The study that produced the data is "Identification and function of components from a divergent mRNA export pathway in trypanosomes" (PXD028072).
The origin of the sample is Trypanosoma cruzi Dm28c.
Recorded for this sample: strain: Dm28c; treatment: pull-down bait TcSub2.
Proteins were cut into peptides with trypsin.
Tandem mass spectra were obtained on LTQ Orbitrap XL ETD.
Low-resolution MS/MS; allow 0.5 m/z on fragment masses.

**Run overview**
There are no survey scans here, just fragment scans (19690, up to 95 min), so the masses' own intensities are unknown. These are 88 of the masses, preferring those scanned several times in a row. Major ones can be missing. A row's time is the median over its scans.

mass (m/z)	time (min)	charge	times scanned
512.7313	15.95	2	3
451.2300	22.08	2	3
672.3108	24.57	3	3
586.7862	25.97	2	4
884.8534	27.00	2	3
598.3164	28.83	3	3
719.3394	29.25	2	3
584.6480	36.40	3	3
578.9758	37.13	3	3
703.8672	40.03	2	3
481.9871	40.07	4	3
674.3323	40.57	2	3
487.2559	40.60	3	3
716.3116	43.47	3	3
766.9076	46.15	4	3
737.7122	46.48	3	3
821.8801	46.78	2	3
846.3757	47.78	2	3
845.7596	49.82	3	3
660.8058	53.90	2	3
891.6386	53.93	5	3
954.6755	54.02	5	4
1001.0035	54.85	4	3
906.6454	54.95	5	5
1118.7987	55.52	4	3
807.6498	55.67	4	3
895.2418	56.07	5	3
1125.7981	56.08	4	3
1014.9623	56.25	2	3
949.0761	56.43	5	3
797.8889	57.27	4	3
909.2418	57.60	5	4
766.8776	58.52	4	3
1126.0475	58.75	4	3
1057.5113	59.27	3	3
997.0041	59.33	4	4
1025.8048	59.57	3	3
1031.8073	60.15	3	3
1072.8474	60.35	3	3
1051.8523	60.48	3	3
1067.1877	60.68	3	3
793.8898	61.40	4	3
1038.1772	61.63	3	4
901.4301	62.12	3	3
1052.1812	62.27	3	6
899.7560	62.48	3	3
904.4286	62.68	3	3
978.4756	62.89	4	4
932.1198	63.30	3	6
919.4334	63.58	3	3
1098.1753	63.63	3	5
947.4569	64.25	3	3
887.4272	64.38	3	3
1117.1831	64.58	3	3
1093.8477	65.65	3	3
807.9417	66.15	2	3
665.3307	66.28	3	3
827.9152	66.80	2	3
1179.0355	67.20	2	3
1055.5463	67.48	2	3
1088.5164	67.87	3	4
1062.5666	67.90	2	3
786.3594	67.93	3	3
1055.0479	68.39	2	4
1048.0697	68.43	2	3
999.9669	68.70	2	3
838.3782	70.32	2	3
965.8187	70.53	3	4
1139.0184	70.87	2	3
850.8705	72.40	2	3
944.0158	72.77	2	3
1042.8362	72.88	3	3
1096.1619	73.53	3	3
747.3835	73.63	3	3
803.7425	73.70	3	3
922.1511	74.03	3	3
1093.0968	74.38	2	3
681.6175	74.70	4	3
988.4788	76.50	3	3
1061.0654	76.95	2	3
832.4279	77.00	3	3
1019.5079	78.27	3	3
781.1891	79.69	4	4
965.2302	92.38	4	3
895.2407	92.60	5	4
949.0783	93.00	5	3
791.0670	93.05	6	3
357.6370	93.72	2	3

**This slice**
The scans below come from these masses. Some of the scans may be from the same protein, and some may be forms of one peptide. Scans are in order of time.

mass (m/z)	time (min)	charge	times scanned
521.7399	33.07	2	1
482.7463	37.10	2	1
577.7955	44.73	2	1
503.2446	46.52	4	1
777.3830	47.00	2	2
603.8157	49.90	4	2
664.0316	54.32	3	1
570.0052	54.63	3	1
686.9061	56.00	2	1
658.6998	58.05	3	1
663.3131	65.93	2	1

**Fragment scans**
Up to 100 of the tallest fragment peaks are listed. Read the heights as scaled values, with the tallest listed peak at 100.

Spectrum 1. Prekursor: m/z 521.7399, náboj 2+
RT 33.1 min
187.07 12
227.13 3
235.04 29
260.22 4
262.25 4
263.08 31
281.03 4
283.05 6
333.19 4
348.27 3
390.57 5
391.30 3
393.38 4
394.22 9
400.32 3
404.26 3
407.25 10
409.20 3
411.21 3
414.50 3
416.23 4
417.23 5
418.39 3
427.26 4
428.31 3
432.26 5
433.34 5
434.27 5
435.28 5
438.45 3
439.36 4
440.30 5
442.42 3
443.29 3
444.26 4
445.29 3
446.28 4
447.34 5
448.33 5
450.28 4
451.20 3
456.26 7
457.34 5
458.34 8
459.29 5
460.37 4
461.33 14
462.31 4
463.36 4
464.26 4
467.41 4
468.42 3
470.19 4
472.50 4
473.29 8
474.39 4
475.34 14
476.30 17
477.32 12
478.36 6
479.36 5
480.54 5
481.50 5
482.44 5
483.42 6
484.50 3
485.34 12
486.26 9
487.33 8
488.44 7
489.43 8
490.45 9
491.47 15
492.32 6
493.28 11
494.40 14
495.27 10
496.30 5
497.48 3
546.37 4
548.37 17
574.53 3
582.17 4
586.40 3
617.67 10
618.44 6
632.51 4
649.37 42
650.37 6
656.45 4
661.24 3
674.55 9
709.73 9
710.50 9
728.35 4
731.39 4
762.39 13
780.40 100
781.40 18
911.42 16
Top candidate: MMMTSGASVK
Certainty: 99%
Also possible: none found
Source protein: ADP/ATP translocase (TCDM_00508, V5BWX9)
Fragment annotation:
m/z 333.19: y3
m/z 404.26: y4
m/z 461.33: y5
m/z 548.37: y6
m/z 649.37: y7
m/z 780.40: y8
m/z 911.42: y9
m/z 263.08: b2
m/z 394.22: b3
m/z 495.27: b4
m/z 582.17: b5
m/z 444.26: y5-NH3
m/z 762.39: y8-H2O
m/z 235.04: a2
m/z 462.31: y5 isotope
m/z 496.30: b4 isotope
m/z 650.37: y7 isotope
m/z 781.40: y8 isotope

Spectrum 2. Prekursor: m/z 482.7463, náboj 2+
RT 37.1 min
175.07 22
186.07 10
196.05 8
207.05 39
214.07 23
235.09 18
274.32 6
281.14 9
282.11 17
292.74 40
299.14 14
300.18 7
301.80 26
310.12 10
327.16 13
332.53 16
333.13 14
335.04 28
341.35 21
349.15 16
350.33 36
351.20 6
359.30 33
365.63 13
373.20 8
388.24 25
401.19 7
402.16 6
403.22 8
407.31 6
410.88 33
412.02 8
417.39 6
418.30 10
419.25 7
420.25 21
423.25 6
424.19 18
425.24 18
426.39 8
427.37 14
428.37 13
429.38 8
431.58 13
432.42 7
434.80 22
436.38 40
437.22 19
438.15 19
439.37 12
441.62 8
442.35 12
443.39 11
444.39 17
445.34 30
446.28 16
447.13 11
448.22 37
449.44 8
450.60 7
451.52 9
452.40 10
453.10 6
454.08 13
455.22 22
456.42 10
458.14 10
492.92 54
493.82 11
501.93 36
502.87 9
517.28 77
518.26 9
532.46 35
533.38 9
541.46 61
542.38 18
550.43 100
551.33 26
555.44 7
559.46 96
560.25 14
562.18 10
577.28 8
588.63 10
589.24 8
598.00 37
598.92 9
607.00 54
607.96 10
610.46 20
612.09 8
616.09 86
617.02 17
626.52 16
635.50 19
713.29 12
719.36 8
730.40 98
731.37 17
Top candidate: SFNVENVR
Certainty: 99%
Also possible: none found
Source protein: CCT-theta (TCDM_05987, V5BD32)
Fragment annotation:
m/z 175.07: y1
m/z 274.32: y2
m/z 388.24: y3
m/z 517.28: y4
m/z 730.40: y6
m/z 235.09: b2
m/z 349.15: b3
m/z 448.22: b4
m/z 577.28: b5
m/z 207.05: a2
m/z 518.26: y4 isotope
m/z 731.37: y6 isotope

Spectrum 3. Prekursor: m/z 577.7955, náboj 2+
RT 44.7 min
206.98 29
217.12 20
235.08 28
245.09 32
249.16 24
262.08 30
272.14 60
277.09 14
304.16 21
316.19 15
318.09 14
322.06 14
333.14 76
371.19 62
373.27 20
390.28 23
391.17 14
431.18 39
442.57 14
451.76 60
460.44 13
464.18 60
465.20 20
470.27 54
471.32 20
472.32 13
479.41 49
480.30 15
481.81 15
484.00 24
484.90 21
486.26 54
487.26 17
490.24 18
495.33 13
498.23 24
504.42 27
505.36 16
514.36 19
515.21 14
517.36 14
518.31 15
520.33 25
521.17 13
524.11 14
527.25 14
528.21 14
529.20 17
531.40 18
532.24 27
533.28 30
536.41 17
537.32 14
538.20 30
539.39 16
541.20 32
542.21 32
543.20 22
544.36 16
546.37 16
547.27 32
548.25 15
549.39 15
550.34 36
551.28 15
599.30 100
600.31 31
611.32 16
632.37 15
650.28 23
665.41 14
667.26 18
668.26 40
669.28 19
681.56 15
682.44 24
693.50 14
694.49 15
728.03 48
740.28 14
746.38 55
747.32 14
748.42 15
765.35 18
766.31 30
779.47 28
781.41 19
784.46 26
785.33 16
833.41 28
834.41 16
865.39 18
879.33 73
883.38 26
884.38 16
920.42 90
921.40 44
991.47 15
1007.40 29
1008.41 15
Top candidate: YASSFEVVPR
Certainty: 99%
Also possible: none found
Source protein: CCT-theta (TCDM_05987, V5BD32)
Fragment annotation:
m/z 272.14: y2
m/z 371.19: y3
m/z 470.27: y4
m/z 599.30: y5
m/z 746.38: y6
m/z 833.41: y7
m/z 920.42: y8
m/z 991.47: y9
m/z 235.08: b2
m/z 322.06: b3
m/z 883.38: b8
m/z 217.12: b2-H2O
m/z 304.16: b3-H2O
m/z 538.20: b5-H2O
m/z 667.26: b6-H2O
m/z 766.31: b7-H2O
m/z 865.39: b8-H2O
m/z 206.98: a2
m/z 471.32: y4 isotope
m/z 600.31: y5 isotope
m/z 747.32: y6 isotope
m/z 834.41: y7 isotope
m/z 884.38: b8 isotope
m/z 921.40: y8 isotope

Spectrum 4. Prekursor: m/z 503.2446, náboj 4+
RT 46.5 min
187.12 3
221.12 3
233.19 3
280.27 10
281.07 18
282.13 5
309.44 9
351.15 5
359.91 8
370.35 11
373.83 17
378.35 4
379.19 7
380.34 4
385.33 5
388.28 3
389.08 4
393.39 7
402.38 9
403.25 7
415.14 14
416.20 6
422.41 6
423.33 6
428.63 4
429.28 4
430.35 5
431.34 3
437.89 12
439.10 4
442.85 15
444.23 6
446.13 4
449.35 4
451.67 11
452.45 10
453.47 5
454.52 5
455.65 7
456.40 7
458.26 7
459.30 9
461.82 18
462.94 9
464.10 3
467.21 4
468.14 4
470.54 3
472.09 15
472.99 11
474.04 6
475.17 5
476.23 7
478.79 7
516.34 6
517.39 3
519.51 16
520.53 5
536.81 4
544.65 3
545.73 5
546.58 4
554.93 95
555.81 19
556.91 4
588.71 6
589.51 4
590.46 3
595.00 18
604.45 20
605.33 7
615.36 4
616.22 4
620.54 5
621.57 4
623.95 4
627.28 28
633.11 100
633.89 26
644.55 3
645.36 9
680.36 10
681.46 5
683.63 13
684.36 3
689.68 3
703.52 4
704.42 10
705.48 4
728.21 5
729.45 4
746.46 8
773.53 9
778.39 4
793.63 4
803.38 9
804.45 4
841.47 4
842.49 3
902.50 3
Top candidate: LDRPYTGVADC[Carbamidomethyl]FVHTMK
Certainty: 99%
Also possible: none found
Source protein: ADP/ATP translocase (TCDM_00508, V5BWX9)
Fragment annotation:
m/z 379.19: y3
m/z 516.34: y4
m/z 615.36: y5
m/z 461.82: y7^2+
m/z 519.51: y8^2+
m/z 554.93: y9^2+
m/z 370.35: y9^3+
m/z 604.45: y10^2+
m/z 683.63: y12^2+
m/z 385.33: b3
m/z 645.36: b5
m/z 746.46: b6
m/z 373.83: b6^2+
m/z 803.38: b7
m/z 402.38: b7^2+
m/z 902.50: b8
m/z 451.67: b8^2+
m/z 442.85: b8-H2O^2+
m/z 627.28: b5-H2O or y16-H2O^3+
m/z 633.11: y11^2+ or y16^3+
m/z 804.45: b7 isotope

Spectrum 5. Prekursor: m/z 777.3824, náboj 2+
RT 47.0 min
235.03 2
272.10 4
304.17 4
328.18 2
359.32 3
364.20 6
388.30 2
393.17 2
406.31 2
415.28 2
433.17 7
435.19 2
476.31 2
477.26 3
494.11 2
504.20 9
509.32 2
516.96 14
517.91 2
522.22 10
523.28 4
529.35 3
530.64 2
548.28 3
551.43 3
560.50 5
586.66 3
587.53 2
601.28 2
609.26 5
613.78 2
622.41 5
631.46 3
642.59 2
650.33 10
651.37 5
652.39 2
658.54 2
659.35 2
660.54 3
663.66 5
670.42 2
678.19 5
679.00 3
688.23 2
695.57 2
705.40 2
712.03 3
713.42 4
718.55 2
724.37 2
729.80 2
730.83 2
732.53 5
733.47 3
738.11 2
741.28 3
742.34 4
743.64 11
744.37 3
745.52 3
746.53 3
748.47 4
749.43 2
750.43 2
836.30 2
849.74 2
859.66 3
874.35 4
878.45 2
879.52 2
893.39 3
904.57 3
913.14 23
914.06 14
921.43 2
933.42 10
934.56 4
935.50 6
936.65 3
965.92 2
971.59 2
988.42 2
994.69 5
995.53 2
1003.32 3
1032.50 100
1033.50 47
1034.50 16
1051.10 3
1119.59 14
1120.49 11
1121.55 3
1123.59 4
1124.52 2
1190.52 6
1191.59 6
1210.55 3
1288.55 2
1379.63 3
Top candidate: YAEASPGLDQYAIR
Certainty: 99%
Also possible: none found
Source protein: CCT-theta (TCDM_05987, V5BD32)
Fragment annotation:
m/z 359.32: y3
m/z 650.33: y5
m/z 878.45: y7
m/z 935.50: y8
m/z 1032.50: y9
m/z 516.96: y9^2+
m/z 1119.59: y10
m/z 1190.52: y11
m/z 235.03: b2
m/z 364.20: b3
m/z 435.19: b4
m/z 1379.63: b13
m/z 504.20: b5-H2O
m/z 601.28: b6-H2O
m/z 522.22: b5 or y4
m/z 936.65: y8 isotope
m/z 1033.50: y9 isotope
m/z 1120.49: y10 isotope
m/z 1191.59: y11 isotope

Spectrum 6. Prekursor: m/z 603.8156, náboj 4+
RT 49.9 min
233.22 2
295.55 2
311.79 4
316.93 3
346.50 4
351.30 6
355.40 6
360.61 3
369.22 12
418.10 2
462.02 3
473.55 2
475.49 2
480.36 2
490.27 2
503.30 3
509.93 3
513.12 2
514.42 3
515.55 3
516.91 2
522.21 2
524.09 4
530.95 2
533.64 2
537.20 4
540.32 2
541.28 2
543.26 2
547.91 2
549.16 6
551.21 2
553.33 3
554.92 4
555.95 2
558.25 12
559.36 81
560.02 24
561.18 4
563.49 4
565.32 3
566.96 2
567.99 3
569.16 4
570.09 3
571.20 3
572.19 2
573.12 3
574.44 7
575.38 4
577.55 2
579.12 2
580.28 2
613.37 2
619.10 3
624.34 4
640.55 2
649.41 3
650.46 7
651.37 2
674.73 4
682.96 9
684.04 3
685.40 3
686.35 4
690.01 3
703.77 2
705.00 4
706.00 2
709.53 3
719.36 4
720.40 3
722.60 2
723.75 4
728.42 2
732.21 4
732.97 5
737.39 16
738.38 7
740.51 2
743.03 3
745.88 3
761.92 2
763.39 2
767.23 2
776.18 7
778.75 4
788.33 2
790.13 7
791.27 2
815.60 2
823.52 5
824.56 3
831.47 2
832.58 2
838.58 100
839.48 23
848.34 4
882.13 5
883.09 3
Top candidate: SLHAQLSPDVQEAIAEKYDGLK
Certainty: 99%
Also possible: none found
Source protein: Putative mitochondrial RNA binding complex 1 subunit (C3747_45g241, A0A2V2WXA4)
Fragment annotation:
m/z 682.96: y12^2+
m/z 838.58: y15^2+
m/z 559.36: y15^3+
m/z 537.20: b5
m/z 650.46: b6
m/z 737.39: b7
m/z 369.22: b7^2+
m/z 651.37: b6 isotope
m/z 738.38: b7 isotope

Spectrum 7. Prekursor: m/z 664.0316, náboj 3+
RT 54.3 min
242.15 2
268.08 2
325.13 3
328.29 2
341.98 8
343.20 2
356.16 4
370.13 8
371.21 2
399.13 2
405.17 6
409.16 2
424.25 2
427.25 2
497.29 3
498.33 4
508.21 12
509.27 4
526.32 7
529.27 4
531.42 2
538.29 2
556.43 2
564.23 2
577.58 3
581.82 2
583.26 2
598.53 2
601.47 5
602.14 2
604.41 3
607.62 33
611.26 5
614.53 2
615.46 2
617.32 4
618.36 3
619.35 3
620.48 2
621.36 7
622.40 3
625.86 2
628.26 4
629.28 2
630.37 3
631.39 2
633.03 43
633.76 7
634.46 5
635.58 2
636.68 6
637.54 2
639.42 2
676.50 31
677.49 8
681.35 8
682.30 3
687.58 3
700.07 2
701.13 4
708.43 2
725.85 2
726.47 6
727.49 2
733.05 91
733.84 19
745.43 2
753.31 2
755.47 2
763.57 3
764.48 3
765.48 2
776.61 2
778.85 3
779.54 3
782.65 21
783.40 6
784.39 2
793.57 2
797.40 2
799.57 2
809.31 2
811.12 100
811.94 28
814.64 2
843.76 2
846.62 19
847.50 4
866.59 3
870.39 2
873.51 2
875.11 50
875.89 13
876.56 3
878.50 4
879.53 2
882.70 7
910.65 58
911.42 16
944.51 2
Top candidate: GIAGAGVLSGVDALKPM[Oxidation]YVR
Certainty: 99%
Also possible: none found
Source protein: ADP/ATP translocase (TCDM_00508, V5BWX9)
Fragment annotation:
m/z 681.35: y5
m/z 604.41: y10^2+
m/z 633.03: y11^2+
m/z 676.50: y12^2+
m/z 733.05: y13^2+
m/z 782.65: y14^2+
m/z 811.12: y15^2+
m/z 846.62: y16^2+
m/z 875.11: y17^2+
m/z 910.65: y18^2+
m/z 607.62: y18^3+
m/z 370.13: b5
m/z 526.32: b7
m/z 639.42: b8
m/z 726.47: b9
m/z 783.40: b10
m/z 508.21: b7-H2O
m/z 621.36: b8-H2O
m/z 708.43: b9-H2O
m/z 371.21: b5 isotope
m/z 509.27: b7-H2O isotope
m/z 622.40: b8-H2O isotope
m/z 682.30: y5 isotope
m/z 727.49: b9 isotope
m/z 784.39: b10 isotope

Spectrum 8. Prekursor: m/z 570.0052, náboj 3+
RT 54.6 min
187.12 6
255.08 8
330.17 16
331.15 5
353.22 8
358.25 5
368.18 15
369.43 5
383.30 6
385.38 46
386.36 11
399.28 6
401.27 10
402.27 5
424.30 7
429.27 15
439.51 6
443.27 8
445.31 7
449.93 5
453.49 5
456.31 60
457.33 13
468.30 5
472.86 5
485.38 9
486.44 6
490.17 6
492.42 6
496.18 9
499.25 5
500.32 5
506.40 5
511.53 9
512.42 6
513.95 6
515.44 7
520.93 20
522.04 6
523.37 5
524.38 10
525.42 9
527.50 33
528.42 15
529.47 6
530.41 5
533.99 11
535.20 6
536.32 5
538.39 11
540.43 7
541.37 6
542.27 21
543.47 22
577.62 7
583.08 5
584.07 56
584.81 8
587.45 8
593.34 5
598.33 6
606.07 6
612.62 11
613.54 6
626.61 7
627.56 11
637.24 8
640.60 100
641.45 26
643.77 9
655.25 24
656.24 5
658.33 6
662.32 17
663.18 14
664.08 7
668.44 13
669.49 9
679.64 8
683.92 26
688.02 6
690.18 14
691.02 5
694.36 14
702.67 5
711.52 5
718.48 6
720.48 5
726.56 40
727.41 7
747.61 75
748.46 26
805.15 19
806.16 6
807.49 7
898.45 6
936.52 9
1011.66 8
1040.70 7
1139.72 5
Top candidate: VDDVLLKEQVLAPIR
Certainty: 99%
Also possible: none found
Source protein: CCT-theta (TCDM_05987, V5BD32)
Fragment annotation:
m/z 385.38: y3
m/z 456.31: y4
m/z 668.44: y6
m/z 527.50: y9^2+
m/z 584.07: y10^2+
m/z 640.60: y11^2+
m/z 690.18: y12^2+
m/z 747.61: y13^2+
m/z 805.15: y14^2+
m/z 330.17: b3
m/z 429.27: b4
m/z 542.27: b5
m/z 655.25: b6
m/z 1040.70: b9
m/z 520.93: b9^2+
m/z 1139.72: b10
m/z 662.32: b12^2+
m/z 524.38: b5-H2O
m/z 187.12: a2
m/z 386.36: y3 isotope
m/z 457.33: y4 isotope
m/z 656.24: b6 isotope

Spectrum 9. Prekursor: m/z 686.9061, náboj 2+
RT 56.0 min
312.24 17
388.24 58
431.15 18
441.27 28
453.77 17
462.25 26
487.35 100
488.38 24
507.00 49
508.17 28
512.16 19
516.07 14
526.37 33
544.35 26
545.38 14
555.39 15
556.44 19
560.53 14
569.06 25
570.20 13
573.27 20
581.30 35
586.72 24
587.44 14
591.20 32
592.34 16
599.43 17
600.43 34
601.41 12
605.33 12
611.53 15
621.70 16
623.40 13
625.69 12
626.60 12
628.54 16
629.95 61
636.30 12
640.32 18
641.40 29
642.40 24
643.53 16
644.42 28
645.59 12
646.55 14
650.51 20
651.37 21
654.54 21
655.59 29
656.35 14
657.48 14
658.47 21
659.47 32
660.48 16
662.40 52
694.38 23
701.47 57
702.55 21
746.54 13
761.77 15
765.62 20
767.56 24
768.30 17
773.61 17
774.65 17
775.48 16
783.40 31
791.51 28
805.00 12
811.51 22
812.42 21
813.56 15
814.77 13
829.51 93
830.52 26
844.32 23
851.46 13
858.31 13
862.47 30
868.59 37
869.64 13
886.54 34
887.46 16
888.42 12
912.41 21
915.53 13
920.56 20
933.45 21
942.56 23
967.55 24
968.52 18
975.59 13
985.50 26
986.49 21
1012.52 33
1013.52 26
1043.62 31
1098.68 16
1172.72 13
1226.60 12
Top candidate: SLETLQTLVIQK
Certainty: 99%
Also possible: none found
Source protein: CCT-theta (TCDM_05987, V5BD32)
Fragment annotation:
m/z 388.24: y3
m/z 487.35: y4
m/z 600.43: y5
m/z 701.47: y6
m/z 829.51: y7
m/z 942.56: y8
m/z 1043.62: y9
m/z 1172.72: y10
m/z 431.15: b4
m/z 544.35: b5
m/z 886.54: b8
m/z 985.50: b9
m/z 1098.68: b10
m/z 811.51: y7-H2O
m/z 312.24: b3-H2O
m/z 526.37: b5-H2O
m/z 967.55: b9-H2O
m/z 488.38: y4 isotope
m/z 601.41: y5 isotope
m/z 702.55: y6 isotope
m/z 830.52: y7 isotope
m/z 887.46: b8 isotope

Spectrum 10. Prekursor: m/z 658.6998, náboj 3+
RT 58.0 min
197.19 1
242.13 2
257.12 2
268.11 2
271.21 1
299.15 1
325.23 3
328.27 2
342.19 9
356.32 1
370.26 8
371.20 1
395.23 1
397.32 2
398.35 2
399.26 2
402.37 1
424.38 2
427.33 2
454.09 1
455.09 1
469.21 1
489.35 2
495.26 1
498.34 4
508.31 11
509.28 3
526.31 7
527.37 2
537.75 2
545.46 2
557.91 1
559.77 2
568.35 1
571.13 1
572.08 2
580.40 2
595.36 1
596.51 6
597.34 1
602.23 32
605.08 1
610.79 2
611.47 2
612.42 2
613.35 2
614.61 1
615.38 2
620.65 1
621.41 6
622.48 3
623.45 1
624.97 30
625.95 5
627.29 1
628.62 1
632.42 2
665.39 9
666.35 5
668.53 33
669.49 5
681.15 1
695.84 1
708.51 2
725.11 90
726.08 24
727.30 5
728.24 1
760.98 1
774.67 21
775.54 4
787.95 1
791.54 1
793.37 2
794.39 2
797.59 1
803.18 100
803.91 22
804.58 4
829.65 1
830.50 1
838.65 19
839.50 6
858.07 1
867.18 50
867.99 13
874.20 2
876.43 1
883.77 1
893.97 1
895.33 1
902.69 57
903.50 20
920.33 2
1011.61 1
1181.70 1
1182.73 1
Against scan 7, this peptide measures about 16.00 Da lighter. Recurring here: scan 7's b5 and b7. Shifted by that mass, divided by the ion's charge: that scan's y5 to 665.39, y11^2+ to 624.97, y12^2+ to 668.53, y13^2+ to 725.11, y14^2+ to 774.67.
Top candidate: GIAGAGVLSGVDALKPMYVR
Certainty: 99%
Also possible: none found
Source protein: ADP/ATP translocase (TCDM_00508, V5BWX9)
Fragment annotation:
m/z 665.39: y5
m/z 793.37: y6
m/z 397.32: y6^2+
m/z 624.97: y11^2+
m/z 668.53: y12^2+
m/z 725.11: y13^2+
m/z 774.67: y14^2+
m/z 803.18: y15^2+
m/z 838.65: y16^2+
m/z 867.18: y17^2+
m/z 902.69: y18^2+
m/z 602.23: y18^3+
m/z 242.13: b3
m/z 370.26: b5
m/z 526.31: b7
m/z 508.31: b7-H2O
m/z 621.41: b8-H2O
m/z 708.51: b9-H2O
m/z 342.19: a5
m/z 399.26: a6
m/z 498.34: a7
m/z 611.47: a8
m/z 371.20: b5 isotope
m/z 509.28: b7-H2O isotope
m/z 527.37: b7 isotope
m/z 622.48: b8-H2O isotope
m/z 666.35: y5 isotope

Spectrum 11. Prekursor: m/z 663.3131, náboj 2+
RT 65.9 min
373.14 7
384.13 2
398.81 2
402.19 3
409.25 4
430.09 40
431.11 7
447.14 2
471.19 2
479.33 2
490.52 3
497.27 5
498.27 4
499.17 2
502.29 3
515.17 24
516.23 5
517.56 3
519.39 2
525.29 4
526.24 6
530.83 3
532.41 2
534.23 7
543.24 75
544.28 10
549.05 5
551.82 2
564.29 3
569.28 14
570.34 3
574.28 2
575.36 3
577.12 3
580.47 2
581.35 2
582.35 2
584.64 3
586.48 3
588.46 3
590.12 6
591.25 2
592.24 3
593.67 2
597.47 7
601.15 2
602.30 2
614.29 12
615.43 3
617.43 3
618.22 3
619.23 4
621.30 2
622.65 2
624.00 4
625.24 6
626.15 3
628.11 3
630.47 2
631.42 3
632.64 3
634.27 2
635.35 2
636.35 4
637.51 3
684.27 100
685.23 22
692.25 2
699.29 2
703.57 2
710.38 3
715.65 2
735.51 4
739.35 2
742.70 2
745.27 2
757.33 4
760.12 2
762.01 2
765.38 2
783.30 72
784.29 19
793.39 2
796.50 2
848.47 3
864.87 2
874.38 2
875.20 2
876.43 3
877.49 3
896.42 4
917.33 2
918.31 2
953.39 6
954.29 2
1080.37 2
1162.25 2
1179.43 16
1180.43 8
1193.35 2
Top candidate: [Gln->pyro-Glu]-QFNGLVDC[Carbamidomethyl]YVK
Certainty: 99%
Also possible: none found
Source protein: ADP/ATP translocase (TCDM_00508, V5BWX9)
Fragment annotation:
m/z 409.25: y3
m/z 569.28: y4
m/z 684.27: y5
m/z 783.30: y6
m/z 896.42: y7
m/z 953.39: y8
m/z 373.14: b3
m/z 430.09: b4
m/z 543.24: b5
m/z 757.33: b7
m/z 917.33: b8
m/z 1080.37: b9
m/z 1179.43: b10
m/z 625.24: b6-NH3
m/z 739.35: b7-H2O
m/z 402.19: a4
m/z 515.17: a5
m/z 614.29: a6
m/z 431.11: b4 isotope
m/z 544.28: b5 isotope
m/z 570.34: y4 isotope
m/z 626.15: b6-NH3 isotope
m/z 685.23: y5 isotope
m/z 784.29: y6 isotope
m/z 954.29: y8 isotope
m/z 1180.43: b10 isotope

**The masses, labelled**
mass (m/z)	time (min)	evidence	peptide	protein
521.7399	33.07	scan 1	MMMTSGASVK	ADP/ATP translocase (V5BWX9)
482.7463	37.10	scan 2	SFNVENVR	CCT-theta (V5BD32)
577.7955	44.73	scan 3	YASSFEVVPR	CCT-theta (V5BD32)
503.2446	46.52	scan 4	LDRPYTGVADC[Carbamidomethyl]FVHTMK	ADP/ATP translocase (V5BWX9)
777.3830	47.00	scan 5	YAEASPGLDQYAIR	CCT-theta (V5BD32)
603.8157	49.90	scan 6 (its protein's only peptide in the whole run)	SLHAQLSPDVQEAIAEKYDGLK	Putative mitochondrial RNA binding complex 1 subunit (A0A2V2WXA4) (rests on one peptide)
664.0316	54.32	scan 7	GIAGAGVLSGVDALKPM[Oxidation]YVR	ADP/ATP translocase (V5BWX9)
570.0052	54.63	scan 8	VDDVLLKEQVLAPIR	CCT-theta (V5BD32)
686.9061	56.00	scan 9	SLETLQTLVIQK	CCT-theta (V5BD32)
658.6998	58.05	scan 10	GIAGAGVLSGVDALKPMYVR	ADP/ATP translocase (V5BWX9)
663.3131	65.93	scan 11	[Gln->pyro-Glu]-QFNGLVDC[Carbamidomethyl]YVK	ADP/ATP translocase (V5BWX9)

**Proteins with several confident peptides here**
- Scans 1, 4, 7, 10 and 11: 4 peptides of ADP/ATP translocase (TCDM_00508, V5BWX9). These scans cover residues 53-69, 160-170, 242-251 and 282-301 of its 314 residues.
- Scans 2, 3, 5, 8 and 9: 5 peptides of CCT-theta (TCDM_05987, V5BD32). These scans cover residues 133-159, 191-198, 421-434 and 436-445 of its 537 residues.